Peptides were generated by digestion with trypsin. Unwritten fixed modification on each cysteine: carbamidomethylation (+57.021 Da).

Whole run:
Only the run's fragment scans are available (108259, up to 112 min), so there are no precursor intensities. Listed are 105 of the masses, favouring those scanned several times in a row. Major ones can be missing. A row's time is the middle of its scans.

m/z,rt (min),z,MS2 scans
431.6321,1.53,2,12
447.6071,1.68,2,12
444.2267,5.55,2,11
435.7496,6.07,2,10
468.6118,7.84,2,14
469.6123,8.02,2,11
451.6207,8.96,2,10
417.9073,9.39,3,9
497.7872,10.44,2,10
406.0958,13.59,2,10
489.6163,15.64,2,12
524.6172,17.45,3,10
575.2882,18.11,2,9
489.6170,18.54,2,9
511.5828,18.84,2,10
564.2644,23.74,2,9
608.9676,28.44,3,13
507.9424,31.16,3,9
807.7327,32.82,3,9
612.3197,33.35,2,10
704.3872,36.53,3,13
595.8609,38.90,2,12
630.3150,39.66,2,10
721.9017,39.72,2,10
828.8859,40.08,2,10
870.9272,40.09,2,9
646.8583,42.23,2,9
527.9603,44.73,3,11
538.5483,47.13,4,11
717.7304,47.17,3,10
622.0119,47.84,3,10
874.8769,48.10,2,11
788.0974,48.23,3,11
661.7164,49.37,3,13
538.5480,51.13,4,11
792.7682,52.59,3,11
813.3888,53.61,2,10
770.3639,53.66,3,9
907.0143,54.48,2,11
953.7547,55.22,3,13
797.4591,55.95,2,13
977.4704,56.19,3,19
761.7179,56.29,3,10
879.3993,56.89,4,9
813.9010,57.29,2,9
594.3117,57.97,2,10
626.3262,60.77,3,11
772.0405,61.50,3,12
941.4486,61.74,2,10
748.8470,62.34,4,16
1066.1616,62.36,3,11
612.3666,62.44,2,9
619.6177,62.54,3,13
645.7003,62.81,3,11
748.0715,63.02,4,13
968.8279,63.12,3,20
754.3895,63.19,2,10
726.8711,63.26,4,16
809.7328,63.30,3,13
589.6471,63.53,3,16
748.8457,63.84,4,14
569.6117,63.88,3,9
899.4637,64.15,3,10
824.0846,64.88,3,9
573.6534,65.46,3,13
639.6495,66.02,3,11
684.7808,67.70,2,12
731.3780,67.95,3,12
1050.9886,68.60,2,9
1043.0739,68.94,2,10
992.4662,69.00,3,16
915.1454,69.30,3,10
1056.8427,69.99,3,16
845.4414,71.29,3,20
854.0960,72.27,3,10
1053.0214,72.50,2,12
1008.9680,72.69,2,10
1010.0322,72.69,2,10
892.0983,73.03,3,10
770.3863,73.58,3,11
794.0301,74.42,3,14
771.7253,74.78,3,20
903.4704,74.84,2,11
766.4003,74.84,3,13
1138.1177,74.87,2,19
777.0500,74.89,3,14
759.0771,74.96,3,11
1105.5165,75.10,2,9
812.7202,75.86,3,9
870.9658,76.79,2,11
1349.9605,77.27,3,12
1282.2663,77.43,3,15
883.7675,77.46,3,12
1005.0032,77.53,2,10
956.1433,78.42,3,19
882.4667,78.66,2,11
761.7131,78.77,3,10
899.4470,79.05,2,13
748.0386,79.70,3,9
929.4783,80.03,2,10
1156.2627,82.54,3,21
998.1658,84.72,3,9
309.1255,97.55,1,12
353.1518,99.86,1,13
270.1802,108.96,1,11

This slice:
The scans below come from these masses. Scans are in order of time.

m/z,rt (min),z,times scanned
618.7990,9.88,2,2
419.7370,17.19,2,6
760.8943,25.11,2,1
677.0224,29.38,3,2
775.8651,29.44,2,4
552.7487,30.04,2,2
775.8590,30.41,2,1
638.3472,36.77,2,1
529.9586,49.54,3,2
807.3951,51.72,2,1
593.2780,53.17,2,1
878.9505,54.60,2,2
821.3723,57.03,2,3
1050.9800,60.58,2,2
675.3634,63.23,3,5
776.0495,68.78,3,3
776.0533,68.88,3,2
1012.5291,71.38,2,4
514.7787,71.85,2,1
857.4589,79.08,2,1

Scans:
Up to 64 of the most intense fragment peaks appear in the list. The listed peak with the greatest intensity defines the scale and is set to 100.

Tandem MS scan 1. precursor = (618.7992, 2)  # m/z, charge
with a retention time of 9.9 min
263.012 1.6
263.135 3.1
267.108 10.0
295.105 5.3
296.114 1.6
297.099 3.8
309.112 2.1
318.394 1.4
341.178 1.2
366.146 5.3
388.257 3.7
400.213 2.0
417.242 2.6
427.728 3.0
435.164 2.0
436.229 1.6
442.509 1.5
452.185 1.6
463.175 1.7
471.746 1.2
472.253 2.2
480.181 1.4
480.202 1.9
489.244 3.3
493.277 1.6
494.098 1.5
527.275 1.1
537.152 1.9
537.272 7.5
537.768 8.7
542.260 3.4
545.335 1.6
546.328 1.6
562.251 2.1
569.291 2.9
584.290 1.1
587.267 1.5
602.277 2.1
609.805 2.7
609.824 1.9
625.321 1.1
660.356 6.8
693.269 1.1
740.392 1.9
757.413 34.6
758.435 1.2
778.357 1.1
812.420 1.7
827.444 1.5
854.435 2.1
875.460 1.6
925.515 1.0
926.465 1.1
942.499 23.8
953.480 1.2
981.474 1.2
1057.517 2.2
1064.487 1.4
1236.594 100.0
Fragment assignments:
  295.105 b2
  341.178 int. PDK
  366.146 b3
  400.213 y3-17
  417.242 y3
  427.728 y7-17^2+
  436.229 y7^2+
  471.746 y8^2+
  480.181 b4
  537.272 y9^2+
  545.335 y4
  609.805 prec-18^2+
  660.356 y5
  740.392 y6-17
  757.413 y6
  854.435 y7-17
  942.499 y8
  1236.594 prec
Peptide: YMANPDKIER 99%

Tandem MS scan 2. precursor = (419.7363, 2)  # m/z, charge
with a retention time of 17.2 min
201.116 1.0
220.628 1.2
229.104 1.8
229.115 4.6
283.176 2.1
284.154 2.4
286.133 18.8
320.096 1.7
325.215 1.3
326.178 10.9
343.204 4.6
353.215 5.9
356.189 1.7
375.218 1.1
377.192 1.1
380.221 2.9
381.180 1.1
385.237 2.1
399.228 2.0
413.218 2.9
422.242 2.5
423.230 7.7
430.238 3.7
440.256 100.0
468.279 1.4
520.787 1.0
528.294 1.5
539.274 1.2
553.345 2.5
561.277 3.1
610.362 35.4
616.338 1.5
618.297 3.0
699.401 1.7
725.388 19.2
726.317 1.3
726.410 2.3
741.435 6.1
Fragment assignments:
  220.628 y4^2+
  229.115 b2
  286.133 b3
  326.178 y3-17
  343.204 y3
  399.228 b4
  423.230 y4-17
  440.256 y4
  553.345 y5
  610.362 y6
  725.388 y7
Peptide: LDGIPPAR 99%

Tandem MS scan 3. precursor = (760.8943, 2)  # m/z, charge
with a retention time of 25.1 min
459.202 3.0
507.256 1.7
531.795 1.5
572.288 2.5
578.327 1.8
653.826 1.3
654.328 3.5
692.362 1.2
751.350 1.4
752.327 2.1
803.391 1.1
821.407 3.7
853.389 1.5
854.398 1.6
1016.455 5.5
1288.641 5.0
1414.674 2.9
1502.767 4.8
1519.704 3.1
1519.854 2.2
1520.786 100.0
Fragment assignments:
  459.202 b4
  531.795 y9^2+
  572.288 b5
  578.327 y5
  653.826 y11^2+
  692.362 y6
  803.391 y7-18
  821.407 y7
  1288.641 y11-18
  1520.786 prec
Peptide: TIEDLKENGQFVK 90%

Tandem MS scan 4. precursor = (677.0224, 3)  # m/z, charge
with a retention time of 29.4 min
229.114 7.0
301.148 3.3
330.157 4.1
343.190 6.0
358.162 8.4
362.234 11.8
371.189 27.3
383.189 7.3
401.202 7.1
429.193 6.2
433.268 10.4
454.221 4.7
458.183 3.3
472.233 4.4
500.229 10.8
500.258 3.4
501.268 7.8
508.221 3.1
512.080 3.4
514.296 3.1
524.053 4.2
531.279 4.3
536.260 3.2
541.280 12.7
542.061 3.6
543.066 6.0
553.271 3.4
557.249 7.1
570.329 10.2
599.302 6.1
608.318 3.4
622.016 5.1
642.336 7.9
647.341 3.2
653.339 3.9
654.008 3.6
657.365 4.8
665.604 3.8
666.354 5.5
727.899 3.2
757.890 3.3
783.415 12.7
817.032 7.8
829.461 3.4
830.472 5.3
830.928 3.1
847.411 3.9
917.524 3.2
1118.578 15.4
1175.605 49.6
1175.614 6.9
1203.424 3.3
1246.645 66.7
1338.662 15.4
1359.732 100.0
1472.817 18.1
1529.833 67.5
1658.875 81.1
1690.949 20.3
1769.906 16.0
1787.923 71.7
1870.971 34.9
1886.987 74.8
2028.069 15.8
Fragment assignments:
  362.234 y3
  371.189 b4
  429.193 int. AVEE
  433.268 y4
  500.229 b5
  531.279 y10^2+
  557.249 b6
  570.329 y5
  727.899 y15-18^2+
  783.415 b8
  829.461 y7-17
  917.524 y8
  1118.578 y11
  1175.614 y12
  1246.645 y13
  1359.732 y14
  1472.817 y15
  1529.833 y16
  1658.875 y17
  1769.906 y18-18
  1787.923 y18
  1886.987 y19
Peptide: AAVEEGIIAGGGSAYIHASKK 99%

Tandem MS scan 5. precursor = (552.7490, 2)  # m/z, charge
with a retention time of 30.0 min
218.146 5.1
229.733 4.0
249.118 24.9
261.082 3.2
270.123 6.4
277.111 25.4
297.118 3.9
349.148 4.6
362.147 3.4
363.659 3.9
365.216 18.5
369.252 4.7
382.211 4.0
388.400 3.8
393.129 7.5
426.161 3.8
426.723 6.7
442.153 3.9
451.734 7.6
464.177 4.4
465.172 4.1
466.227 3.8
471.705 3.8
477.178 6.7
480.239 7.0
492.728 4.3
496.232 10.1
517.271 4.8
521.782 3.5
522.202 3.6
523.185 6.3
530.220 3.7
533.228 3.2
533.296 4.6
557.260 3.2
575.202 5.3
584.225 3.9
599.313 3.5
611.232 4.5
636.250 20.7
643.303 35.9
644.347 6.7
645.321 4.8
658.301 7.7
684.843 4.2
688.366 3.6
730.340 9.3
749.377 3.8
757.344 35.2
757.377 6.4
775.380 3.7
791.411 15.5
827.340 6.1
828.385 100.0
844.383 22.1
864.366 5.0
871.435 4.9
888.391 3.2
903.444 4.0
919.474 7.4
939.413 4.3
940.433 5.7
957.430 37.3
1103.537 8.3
Fragment assignments:
  218.146 y2
  249.118 a2
  277.111 b2
  349.148 int. ANY
  365.216 y3
  426.161 int. YDF
  464.177 int. ANYD
  480.239 y4
  643.303 y5
  757.344 y6
  828.385 y7
  939.413 y8-18
  957.430 y8
Peptide: FEANYDFAK 99%

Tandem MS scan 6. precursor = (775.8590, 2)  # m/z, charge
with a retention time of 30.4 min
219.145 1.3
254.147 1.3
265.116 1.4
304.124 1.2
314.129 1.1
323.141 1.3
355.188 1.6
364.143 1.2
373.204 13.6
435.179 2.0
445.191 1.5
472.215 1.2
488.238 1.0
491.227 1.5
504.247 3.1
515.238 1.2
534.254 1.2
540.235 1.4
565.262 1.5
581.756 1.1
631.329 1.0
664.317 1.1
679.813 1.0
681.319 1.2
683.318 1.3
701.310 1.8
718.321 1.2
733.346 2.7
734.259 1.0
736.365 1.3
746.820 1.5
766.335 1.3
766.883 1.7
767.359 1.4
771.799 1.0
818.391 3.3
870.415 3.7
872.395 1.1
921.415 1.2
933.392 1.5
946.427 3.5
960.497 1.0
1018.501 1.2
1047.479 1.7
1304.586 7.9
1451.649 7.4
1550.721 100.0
Fragment assignments:
  219.145 a2
  355.188 y3-18
  373.204 y3
  504.247 y4
  515.238 b9-18^2+
  534.254 b5
  681.319 b6
  733.346 y6
  767.359 prec-17^2+
  818.391 b7
  870.415 y7
  946.427 b8
  1047.479 b9
  1304.586 y11
  1451.649 y12
  1550.721 prec
Peptide: VFDTAFHQTMPEK 99%

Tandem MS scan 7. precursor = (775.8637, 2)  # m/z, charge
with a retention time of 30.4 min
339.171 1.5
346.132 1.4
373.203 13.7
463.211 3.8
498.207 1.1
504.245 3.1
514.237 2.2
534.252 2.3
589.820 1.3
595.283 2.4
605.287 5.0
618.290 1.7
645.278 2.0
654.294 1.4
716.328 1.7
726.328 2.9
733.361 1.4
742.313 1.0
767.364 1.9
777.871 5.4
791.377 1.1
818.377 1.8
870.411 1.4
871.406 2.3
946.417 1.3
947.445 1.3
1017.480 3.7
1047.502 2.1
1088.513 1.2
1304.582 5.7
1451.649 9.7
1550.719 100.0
The same precursor as scan 6 and at about the same time. The peaks in common include scan 6's b5, b7, y3, y4, y7, y11 and y12.
Fragment assignments:
  373.203 y3
  463.211 b4
  498.207 int. HQTM
  504.245 y4
  514.237 int. FHQT
  534.252 b5
  595.283 y10^2+
  605.287 y5
  716.328 y6-17
  726.328 y12^2+
  818.377 b7
  870.411 y7
  1017.480 y8
  1088.513 y9
  1304.582 y11
  1451.649 y12
  1550.719 prec
Peptide: VFDTAFHQTMPEK 99%

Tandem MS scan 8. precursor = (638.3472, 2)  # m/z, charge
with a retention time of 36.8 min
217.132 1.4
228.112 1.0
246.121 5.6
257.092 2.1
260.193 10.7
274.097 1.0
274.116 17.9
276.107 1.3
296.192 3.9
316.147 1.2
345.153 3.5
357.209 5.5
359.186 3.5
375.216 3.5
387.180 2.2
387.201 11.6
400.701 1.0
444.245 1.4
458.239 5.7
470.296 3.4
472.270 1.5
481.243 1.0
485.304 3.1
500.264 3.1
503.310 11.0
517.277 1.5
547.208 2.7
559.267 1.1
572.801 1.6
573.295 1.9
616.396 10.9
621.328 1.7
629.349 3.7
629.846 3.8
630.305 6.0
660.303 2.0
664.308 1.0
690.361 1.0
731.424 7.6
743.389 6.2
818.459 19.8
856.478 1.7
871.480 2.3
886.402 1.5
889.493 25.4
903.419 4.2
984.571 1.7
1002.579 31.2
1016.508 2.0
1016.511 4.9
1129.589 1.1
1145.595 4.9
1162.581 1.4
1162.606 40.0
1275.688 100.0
Fragment assignments:
  246.121 a2
  260.193 y2
  274.116 b2
  316.147 int. SDI
  357.209 y3-18
  375.216 y3
  387.201 b3
  444.245 int. SDIK
  458.239 b4
  470.296 int. IKDL
  485.304 y4-18
  503.310 y4
  572.801 y10-18^2+
  573.295 y10-17^2+
  616.396 y5
  629.349 prec-18^2+
  629.846 prec-17^2+
  660.303 b6
  731.424 y6
  818.459 y7
  871.480 y8-18
  889.493 y8
  984.571 y9-18
  1002.579 y9
  1016.508 b9
  1129.589 b10
  1145.595 y10-17
  1162.606 y10
  1275.688 prec
Peptide: LCLASDIKDLK 99%

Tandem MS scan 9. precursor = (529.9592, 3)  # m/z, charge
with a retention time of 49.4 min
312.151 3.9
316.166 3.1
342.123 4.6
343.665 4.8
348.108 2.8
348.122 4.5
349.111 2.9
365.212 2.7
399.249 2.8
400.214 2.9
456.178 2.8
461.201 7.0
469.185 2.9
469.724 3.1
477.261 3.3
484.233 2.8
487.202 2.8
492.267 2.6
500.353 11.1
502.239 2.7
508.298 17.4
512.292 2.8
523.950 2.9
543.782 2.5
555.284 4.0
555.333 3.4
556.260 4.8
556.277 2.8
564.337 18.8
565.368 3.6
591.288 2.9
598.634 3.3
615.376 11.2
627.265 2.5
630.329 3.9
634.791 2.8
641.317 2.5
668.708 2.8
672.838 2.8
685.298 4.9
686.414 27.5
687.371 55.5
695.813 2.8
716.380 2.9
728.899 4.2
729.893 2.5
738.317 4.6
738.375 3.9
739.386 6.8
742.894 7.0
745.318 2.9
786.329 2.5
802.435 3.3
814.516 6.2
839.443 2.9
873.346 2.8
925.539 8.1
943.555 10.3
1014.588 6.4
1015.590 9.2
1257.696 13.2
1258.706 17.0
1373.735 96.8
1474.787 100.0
Fragment assignments:
  312.151 b3-18
  316.166 int. MLA
  348.122 int. TDM
  399.249 y7-17^2+
  400.214 int. AEKA
  461.201 b4
  492.267 y13^3+
  500.353 y4
  523.950 prec-18^3+
  555.333 y10-18^2+
  556.277 b5-18
  564.337 y10^2+
  615.376 y5
  686.414 y6
  687.371 y12^2+
  728.899 y13-18^2+
  814.516 y7
  925.539 y8-18
  943.555 y8
  1014.588 y9
  1258.706 y11
  1373.735 y12
  1474.787 y13
Peptide: ITDMLAEKADIIVR 99%

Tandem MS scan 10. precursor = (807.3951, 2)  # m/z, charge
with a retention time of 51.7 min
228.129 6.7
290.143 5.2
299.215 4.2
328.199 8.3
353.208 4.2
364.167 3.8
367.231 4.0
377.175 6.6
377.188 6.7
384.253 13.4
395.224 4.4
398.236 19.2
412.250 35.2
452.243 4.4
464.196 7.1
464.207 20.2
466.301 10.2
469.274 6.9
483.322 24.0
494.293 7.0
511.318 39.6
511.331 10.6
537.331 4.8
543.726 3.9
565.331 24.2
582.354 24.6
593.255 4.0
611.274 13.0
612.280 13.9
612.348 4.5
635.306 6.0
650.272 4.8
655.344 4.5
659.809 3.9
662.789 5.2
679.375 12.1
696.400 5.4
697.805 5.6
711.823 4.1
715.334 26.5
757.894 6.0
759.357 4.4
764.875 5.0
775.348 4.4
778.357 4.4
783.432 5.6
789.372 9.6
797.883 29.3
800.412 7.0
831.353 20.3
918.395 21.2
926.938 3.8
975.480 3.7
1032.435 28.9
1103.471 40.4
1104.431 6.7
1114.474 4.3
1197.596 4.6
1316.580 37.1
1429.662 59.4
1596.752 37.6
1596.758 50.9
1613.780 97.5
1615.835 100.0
Fragment assignments:
  290.143 y2
  377.175 y3
  395.224 b4-17
  398.236 int. LNVA
  412.250 b4
  464.207 y4
  483.322 a5
  494.293 b5-17
  511.318 b5
  543.726 y10-17^2+
  565.331 b6-17
  582.354 b6
  593.255 y11-17^2+
  611.274 y5
  650.272 y12-17^2+
  679.375 b7-17
  696.400 b7
  715.334 y13^2+
  783.432 b8
  831.353 y7
  918.395 y8
  1032.435 y9
  1103.471 y10
  1316.580 y12
  1429.662 y13
  1613.780 prec
Peptide: ALLNVANSGYFSSDR 99%

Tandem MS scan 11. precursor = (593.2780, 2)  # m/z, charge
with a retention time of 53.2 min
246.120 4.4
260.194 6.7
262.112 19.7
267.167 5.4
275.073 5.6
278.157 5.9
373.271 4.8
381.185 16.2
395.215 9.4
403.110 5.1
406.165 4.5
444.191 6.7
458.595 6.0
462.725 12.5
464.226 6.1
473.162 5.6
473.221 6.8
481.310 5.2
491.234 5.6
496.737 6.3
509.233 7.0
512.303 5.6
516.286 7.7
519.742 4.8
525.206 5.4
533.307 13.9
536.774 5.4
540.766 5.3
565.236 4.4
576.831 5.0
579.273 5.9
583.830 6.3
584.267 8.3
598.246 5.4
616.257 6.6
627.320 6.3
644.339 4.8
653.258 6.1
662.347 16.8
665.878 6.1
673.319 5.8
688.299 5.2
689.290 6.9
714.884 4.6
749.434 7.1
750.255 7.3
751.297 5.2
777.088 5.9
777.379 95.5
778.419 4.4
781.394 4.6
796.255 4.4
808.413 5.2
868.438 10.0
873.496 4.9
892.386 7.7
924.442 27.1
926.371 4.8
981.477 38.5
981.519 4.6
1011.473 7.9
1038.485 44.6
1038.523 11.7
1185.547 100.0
Fragment assignments:
  260.194 y2
  262.112 b3
  373.271 y3
  462.725 y7^2+
  491.234 y8^2+
  516.286 y4-17
  519.742 y9^2+
  533.307 y4
  584.267 prec-18^2+
  644.339 y5-18
  653.258 b6
  662.347 y5
  777.379 y6
  924.442 y7
  926.371 b8
  981.477 y8
  1038.485 y9
  1185.547 prec
Peptide: FGGFDECLLK 99%

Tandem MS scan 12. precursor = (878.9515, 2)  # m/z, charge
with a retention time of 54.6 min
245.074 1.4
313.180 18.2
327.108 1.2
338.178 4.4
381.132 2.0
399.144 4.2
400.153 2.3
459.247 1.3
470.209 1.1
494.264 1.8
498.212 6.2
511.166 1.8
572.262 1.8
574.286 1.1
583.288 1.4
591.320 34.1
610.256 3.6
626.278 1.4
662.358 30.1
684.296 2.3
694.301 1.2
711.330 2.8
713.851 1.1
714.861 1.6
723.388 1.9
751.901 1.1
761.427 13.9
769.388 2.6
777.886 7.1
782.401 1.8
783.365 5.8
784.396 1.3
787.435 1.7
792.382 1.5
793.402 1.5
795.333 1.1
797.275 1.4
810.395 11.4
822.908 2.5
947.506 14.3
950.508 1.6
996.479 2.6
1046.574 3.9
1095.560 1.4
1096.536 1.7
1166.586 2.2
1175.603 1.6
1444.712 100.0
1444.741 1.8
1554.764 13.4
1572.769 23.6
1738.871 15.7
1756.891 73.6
Fragment assignments:
  245.074 int. DE
  313.180 b3
  338.178 y2
  494.264 y4
  574.286 y5-17
  591.320 y5
  662.358 y6
  684.296 int. PGDEVW
  694.301 b7-17
  711.330 b7
  713.851 y13-18^2+
  761.427 y7
  777.886 y14-18^2+
  782.401 a8
  792.382 b8-18
  810.395 b8
  947.506 y8
  996.479 b9
  1046.574 y9
  1095.560 b10
  1166.586 b11
  1175.603 y10
  1444.712 y13
  1554.764 y14-18
  1572.769 y14
  1756.891 prec
Peptide: IAQPGDEVWVAPGVYR 99%

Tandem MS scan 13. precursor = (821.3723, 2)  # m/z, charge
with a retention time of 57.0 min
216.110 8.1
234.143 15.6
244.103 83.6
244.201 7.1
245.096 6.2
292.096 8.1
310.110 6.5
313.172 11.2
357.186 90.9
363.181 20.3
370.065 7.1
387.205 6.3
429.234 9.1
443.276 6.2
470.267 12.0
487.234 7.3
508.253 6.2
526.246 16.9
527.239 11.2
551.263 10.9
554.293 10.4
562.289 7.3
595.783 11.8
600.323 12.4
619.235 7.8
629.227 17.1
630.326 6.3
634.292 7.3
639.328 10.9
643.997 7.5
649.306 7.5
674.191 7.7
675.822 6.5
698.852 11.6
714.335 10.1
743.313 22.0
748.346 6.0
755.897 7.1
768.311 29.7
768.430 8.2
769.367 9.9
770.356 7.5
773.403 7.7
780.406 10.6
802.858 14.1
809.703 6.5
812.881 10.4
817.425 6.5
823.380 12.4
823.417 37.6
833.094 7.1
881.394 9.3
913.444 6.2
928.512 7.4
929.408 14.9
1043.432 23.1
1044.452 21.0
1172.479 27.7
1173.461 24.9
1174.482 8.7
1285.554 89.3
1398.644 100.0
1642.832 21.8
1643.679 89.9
Fragment assignments:
  216.110 a2
  234.143 y2
  244.103 b2
  357.186 b3
  363.181 y3
  470.267 b4
  526.246 y4
  634.292 y10-18^2+
  639.328 y5
  714.335 b6
  1043.432 y8
  1172.479 y9
  1285.554 y10
  1398.644 y11
Peptide: GWIIEDCEIYESK 99%

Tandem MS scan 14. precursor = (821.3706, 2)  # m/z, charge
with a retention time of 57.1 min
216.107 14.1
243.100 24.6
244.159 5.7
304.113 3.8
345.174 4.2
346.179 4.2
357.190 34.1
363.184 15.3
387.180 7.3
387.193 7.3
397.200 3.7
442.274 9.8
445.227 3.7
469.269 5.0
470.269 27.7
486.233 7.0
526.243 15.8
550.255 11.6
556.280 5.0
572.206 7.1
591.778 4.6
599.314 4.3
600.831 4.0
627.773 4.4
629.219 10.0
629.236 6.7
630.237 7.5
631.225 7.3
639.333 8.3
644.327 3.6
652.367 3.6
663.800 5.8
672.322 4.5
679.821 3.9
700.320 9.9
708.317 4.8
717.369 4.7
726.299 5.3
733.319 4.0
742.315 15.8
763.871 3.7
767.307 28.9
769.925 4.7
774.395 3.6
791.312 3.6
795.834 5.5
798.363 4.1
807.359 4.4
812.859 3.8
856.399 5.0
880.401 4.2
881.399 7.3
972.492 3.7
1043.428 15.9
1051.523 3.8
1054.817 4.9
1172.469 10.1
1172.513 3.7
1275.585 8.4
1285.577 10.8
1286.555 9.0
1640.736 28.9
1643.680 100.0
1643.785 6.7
Same precursor as scan 13 and at about the same time. Shared peaks include scan 13's b3, b4, y3, y4, y5, y8, y9 and y10.
Fragment assignments:
  345.174 y3-18
  357.190 b3
  363.184 y3
  442.274 a4
  470.269 b4
  526.243 y4
  599.314 b5
  639.333 y5
  812.859 prec-17^2+
  1043.428 y8
  1172.469 y9
  1285.577 y10
Peptide: GWIIEDCEIYESK 99%

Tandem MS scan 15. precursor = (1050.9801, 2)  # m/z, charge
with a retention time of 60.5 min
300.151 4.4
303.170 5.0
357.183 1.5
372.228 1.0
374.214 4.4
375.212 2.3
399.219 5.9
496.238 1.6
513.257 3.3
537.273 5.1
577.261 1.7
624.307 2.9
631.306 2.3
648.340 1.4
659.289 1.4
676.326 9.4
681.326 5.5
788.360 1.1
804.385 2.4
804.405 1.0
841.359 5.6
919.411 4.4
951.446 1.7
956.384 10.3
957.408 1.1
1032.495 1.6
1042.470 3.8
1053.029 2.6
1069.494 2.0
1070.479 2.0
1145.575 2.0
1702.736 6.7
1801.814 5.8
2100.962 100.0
Fragment assignments:
  300.151 b3
  357.183 y4-17
  374.214 y4
  399.219 b4
  496.238 b5-17
  513.257 b5
  537.273 y5
  624.307 y6
  676.326 b6
  681.326 y7
  804.385 b7
  841.359 y8
  919.411 b8
  956.384 y9
  1032.495 b9
  1042.470 prec-17^2+
  1145.575 b10
  1702.736 y15
  1801.814 y16
  2100.962 prec
Peptide: AEVVNYQDLLDCGSYAGAR 99%

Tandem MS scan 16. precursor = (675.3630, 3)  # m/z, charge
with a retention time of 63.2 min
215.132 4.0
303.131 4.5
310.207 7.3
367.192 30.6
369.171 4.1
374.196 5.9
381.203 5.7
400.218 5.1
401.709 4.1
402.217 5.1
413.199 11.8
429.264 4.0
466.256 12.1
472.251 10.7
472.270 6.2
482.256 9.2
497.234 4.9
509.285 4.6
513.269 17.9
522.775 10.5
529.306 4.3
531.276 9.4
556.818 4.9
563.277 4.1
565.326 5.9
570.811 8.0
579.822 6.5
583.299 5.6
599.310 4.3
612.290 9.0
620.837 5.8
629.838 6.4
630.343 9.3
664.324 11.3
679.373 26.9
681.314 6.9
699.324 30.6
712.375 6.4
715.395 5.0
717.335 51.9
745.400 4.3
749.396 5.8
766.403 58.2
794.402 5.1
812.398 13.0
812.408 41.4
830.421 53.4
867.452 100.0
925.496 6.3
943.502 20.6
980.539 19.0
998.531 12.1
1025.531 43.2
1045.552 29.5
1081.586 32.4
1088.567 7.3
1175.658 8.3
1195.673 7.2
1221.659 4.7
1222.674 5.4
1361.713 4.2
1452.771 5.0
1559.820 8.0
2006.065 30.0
Fragment assignments:
  367.192 y3
  400.218 int. SNVV
  466.256 y4
  472.251 b9^2+
  482.256 y9-17^2+
  522.775 b10^2+
  565.326 y5
  570.811 b11-17^2+
  612.290 b6-18
  620.837 b12-18^2+
  629.838 b12^2+
  630.343 b12^2+ iso1
  679.373 y6
  699.324 b7-18
  717.335 b7
  749.396 y7-17
  766.403 y7
  812.408 b8-18
  830.421 b8
  867.452 y8
  925.496 b9-18
  943.502 b9
  980.539 y9
  1081.586 y10
Peptide: DSKPTTSILTITSNVVYGK 99%

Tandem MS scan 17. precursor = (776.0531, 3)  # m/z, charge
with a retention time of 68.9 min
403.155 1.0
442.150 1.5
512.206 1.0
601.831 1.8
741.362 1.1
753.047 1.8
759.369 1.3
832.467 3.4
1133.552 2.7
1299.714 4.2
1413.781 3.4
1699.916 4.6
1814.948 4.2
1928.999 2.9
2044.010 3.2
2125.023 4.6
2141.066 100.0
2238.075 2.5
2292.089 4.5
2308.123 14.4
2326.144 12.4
Fragment assignments:
  512.206 b5
  601.831 y10^2+
  832.467 y7
  1299.714 y11
  1699.916 y14
  1814.948 y15
  1928.999 y16
  2044.010 y17
  2141.066 y18
  2238.075 y19-17
  2326.144 prec
Peptide: ANPDNDWTLPQEIVDKTIEK 90%

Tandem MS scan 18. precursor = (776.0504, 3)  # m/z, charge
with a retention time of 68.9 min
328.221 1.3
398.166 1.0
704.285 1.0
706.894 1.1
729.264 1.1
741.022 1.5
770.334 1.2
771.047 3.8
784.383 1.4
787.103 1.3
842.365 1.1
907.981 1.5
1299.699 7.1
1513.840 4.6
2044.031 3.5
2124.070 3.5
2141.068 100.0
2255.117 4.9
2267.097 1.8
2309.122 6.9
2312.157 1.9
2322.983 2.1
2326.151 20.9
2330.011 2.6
The same precursor as scan 17 and at about the same time. Shared peaks include scan 17's y11, y17 and y18.
Fragment assignments:
  398.166 b4
  706.894 y12^2+
  907.981 y15^2+
  1299.699 y11
  1513.840 y13
  2044.031 y17
  2124.070 y18-17
  2141.068 y18
  2255.117 y19
  2326.151 prec
Peptide: ANPDNDWTLPQEIVDKTIEK 90%

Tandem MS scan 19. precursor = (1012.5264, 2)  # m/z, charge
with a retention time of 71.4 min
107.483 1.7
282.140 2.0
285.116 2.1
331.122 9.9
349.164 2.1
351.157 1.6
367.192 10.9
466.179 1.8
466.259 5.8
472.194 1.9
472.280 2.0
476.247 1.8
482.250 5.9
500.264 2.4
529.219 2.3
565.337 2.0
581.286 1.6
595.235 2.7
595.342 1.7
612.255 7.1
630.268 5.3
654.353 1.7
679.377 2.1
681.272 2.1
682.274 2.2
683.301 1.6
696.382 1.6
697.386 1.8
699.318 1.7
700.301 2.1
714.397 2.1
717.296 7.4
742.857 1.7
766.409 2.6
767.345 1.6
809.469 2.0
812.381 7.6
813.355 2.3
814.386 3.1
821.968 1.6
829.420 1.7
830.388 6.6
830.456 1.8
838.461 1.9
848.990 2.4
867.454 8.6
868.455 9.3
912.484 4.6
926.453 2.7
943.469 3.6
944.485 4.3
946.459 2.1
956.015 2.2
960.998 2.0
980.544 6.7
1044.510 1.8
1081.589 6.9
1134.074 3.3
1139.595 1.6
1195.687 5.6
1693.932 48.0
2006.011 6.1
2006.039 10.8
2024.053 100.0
Same neutral mass as scan 16, in a different charge state, but 8 min later. Shared peaks include that scan's y3, y4, y5, y6, y7, y8, y9 and y10.
Fragment assignments:
  367.192 y3
  466.259 y4
  476.247 int. NVVY
  565.337 y5
  679.377 y6
  766.409 y7
  838.461 y16-18^2+
  867.454 y8
  868.455 y8 iso1
  980.544 y9
  1081.589 y10
  1693.932 y16
Peptide: DSKPTTSILTITSNVVYGK 90%

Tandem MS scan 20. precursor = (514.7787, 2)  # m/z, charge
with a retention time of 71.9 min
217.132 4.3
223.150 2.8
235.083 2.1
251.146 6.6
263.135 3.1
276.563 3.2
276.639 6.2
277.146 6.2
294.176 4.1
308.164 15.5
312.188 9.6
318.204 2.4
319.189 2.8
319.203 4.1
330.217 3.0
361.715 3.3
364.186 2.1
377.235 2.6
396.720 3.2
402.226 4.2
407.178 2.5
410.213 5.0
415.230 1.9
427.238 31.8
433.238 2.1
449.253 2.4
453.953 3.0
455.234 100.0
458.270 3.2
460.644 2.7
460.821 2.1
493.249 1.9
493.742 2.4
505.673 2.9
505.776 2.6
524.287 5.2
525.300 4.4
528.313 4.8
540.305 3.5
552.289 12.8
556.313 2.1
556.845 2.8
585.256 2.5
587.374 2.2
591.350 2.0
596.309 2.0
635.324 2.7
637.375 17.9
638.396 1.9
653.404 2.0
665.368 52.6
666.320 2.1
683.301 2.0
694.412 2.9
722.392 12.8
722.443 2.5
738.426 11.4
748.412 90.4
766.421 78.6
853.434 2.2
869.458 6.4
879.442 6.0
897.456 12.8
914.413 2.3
Fragment assignments:
  223.150 a2
  251.146 b2
  263.135 y2
  294.176 int. PIT-18
  308.164 b3
  312.188 int. PIT
  364.186 y3
  415.230 int. IGFP
  427.238 a4
  455.234 b4
  505.776 prec-18^2+
  524.287 a5
  552.289 b5
  556.313 y5-18
  637.375 a6
  665.368 b6
  738.426 a7
  748.412 b7-18
  766.421 b7
  869.458 a8
  879.442 b8-18
  897.456 b8
Peptide: HIGFPITMI 99%

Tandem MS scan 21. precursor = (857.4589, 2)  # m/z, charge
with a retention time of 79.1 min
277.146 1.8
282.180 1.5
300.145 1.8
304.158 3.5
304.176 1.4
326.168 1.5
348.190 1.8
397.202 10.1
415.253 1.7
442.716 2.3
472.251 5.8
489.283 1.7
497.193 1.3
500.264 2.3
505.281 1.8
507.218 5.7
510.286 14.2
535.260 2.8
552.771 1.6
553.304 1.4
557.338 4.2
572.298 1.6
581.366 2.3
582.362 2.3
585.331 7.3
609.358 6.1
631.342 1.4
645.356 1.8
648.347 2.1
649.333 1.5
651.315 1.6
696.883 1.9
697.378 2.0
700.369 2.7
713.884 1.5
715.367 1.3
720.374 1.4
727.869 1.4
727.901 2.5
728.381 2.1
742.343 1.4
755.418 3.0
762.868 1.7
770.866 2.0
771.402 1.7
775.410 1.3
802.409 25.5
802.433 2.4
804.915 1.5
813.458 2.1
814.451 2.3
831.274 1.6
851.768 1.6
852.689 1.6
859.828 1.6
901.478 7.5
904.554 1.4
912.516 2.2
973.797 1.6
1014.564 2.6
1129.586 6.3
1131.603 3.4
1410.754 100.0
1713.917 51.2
Fragment assignments:
  282.180 int. PAI
  472.251 b5
  507.218 y4
  557.338 a6
  585.331 b6
  609.358 int. PAIDIV
  648.347 y12-18^2+
  696.883 y13-18^2+
  697.378 y13-17^2+
  700.369 b7
  755.418 y14^2+
  775.410 y15-17^2+
  802.409 y7
  813.458 b8
  901.478 y8
  912.516 b9
  1014.564 y9
  1129.586 y10
  1410.754 y13
  1713.917 prec
Peptide: FGVPAIDIVPVVEACK 99%

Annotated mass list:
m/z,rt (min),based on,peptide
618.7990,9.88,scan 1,YMANPDKIER
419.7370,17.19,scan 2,LDGIPPAR
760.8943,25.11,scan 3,TIEDLKENGQFVK
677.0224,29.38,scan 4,AAVEEGIIAGGGSAYIHASKK
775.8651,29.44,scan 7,VFDTAFHQTMPEK
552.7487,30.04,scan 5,FEANYDFAK
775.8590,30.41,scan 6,VFDTAFHQTMPEK
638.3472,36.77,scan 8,LCLASDIKDLK
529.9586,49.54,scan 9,ITDMLAEKADIIVR
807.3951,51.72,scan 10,ALLNVANSGYFSSDR
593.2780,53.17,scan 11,FGGFDECLLK
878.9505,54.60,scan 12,IAQPGDEVWVAPGVYR
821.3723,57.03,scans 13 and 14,GWIIEDCEIYESK
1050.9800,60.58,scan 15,AEVVNYQDLLDCGSYAGAR
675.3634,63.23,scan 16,DSKPTTSILTITSNVVYGK
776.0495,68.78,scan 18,ANPDNDWTLPQEIVDKTIEK
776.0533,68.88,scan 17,ANPDNDWTLPQEIVDKTIEK
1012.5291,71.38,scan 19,DSKPTTSILTITSNVVYGK
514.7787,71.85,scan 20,HIGFPITMI
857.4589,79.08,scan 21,FGVPAIDIVPVVEACK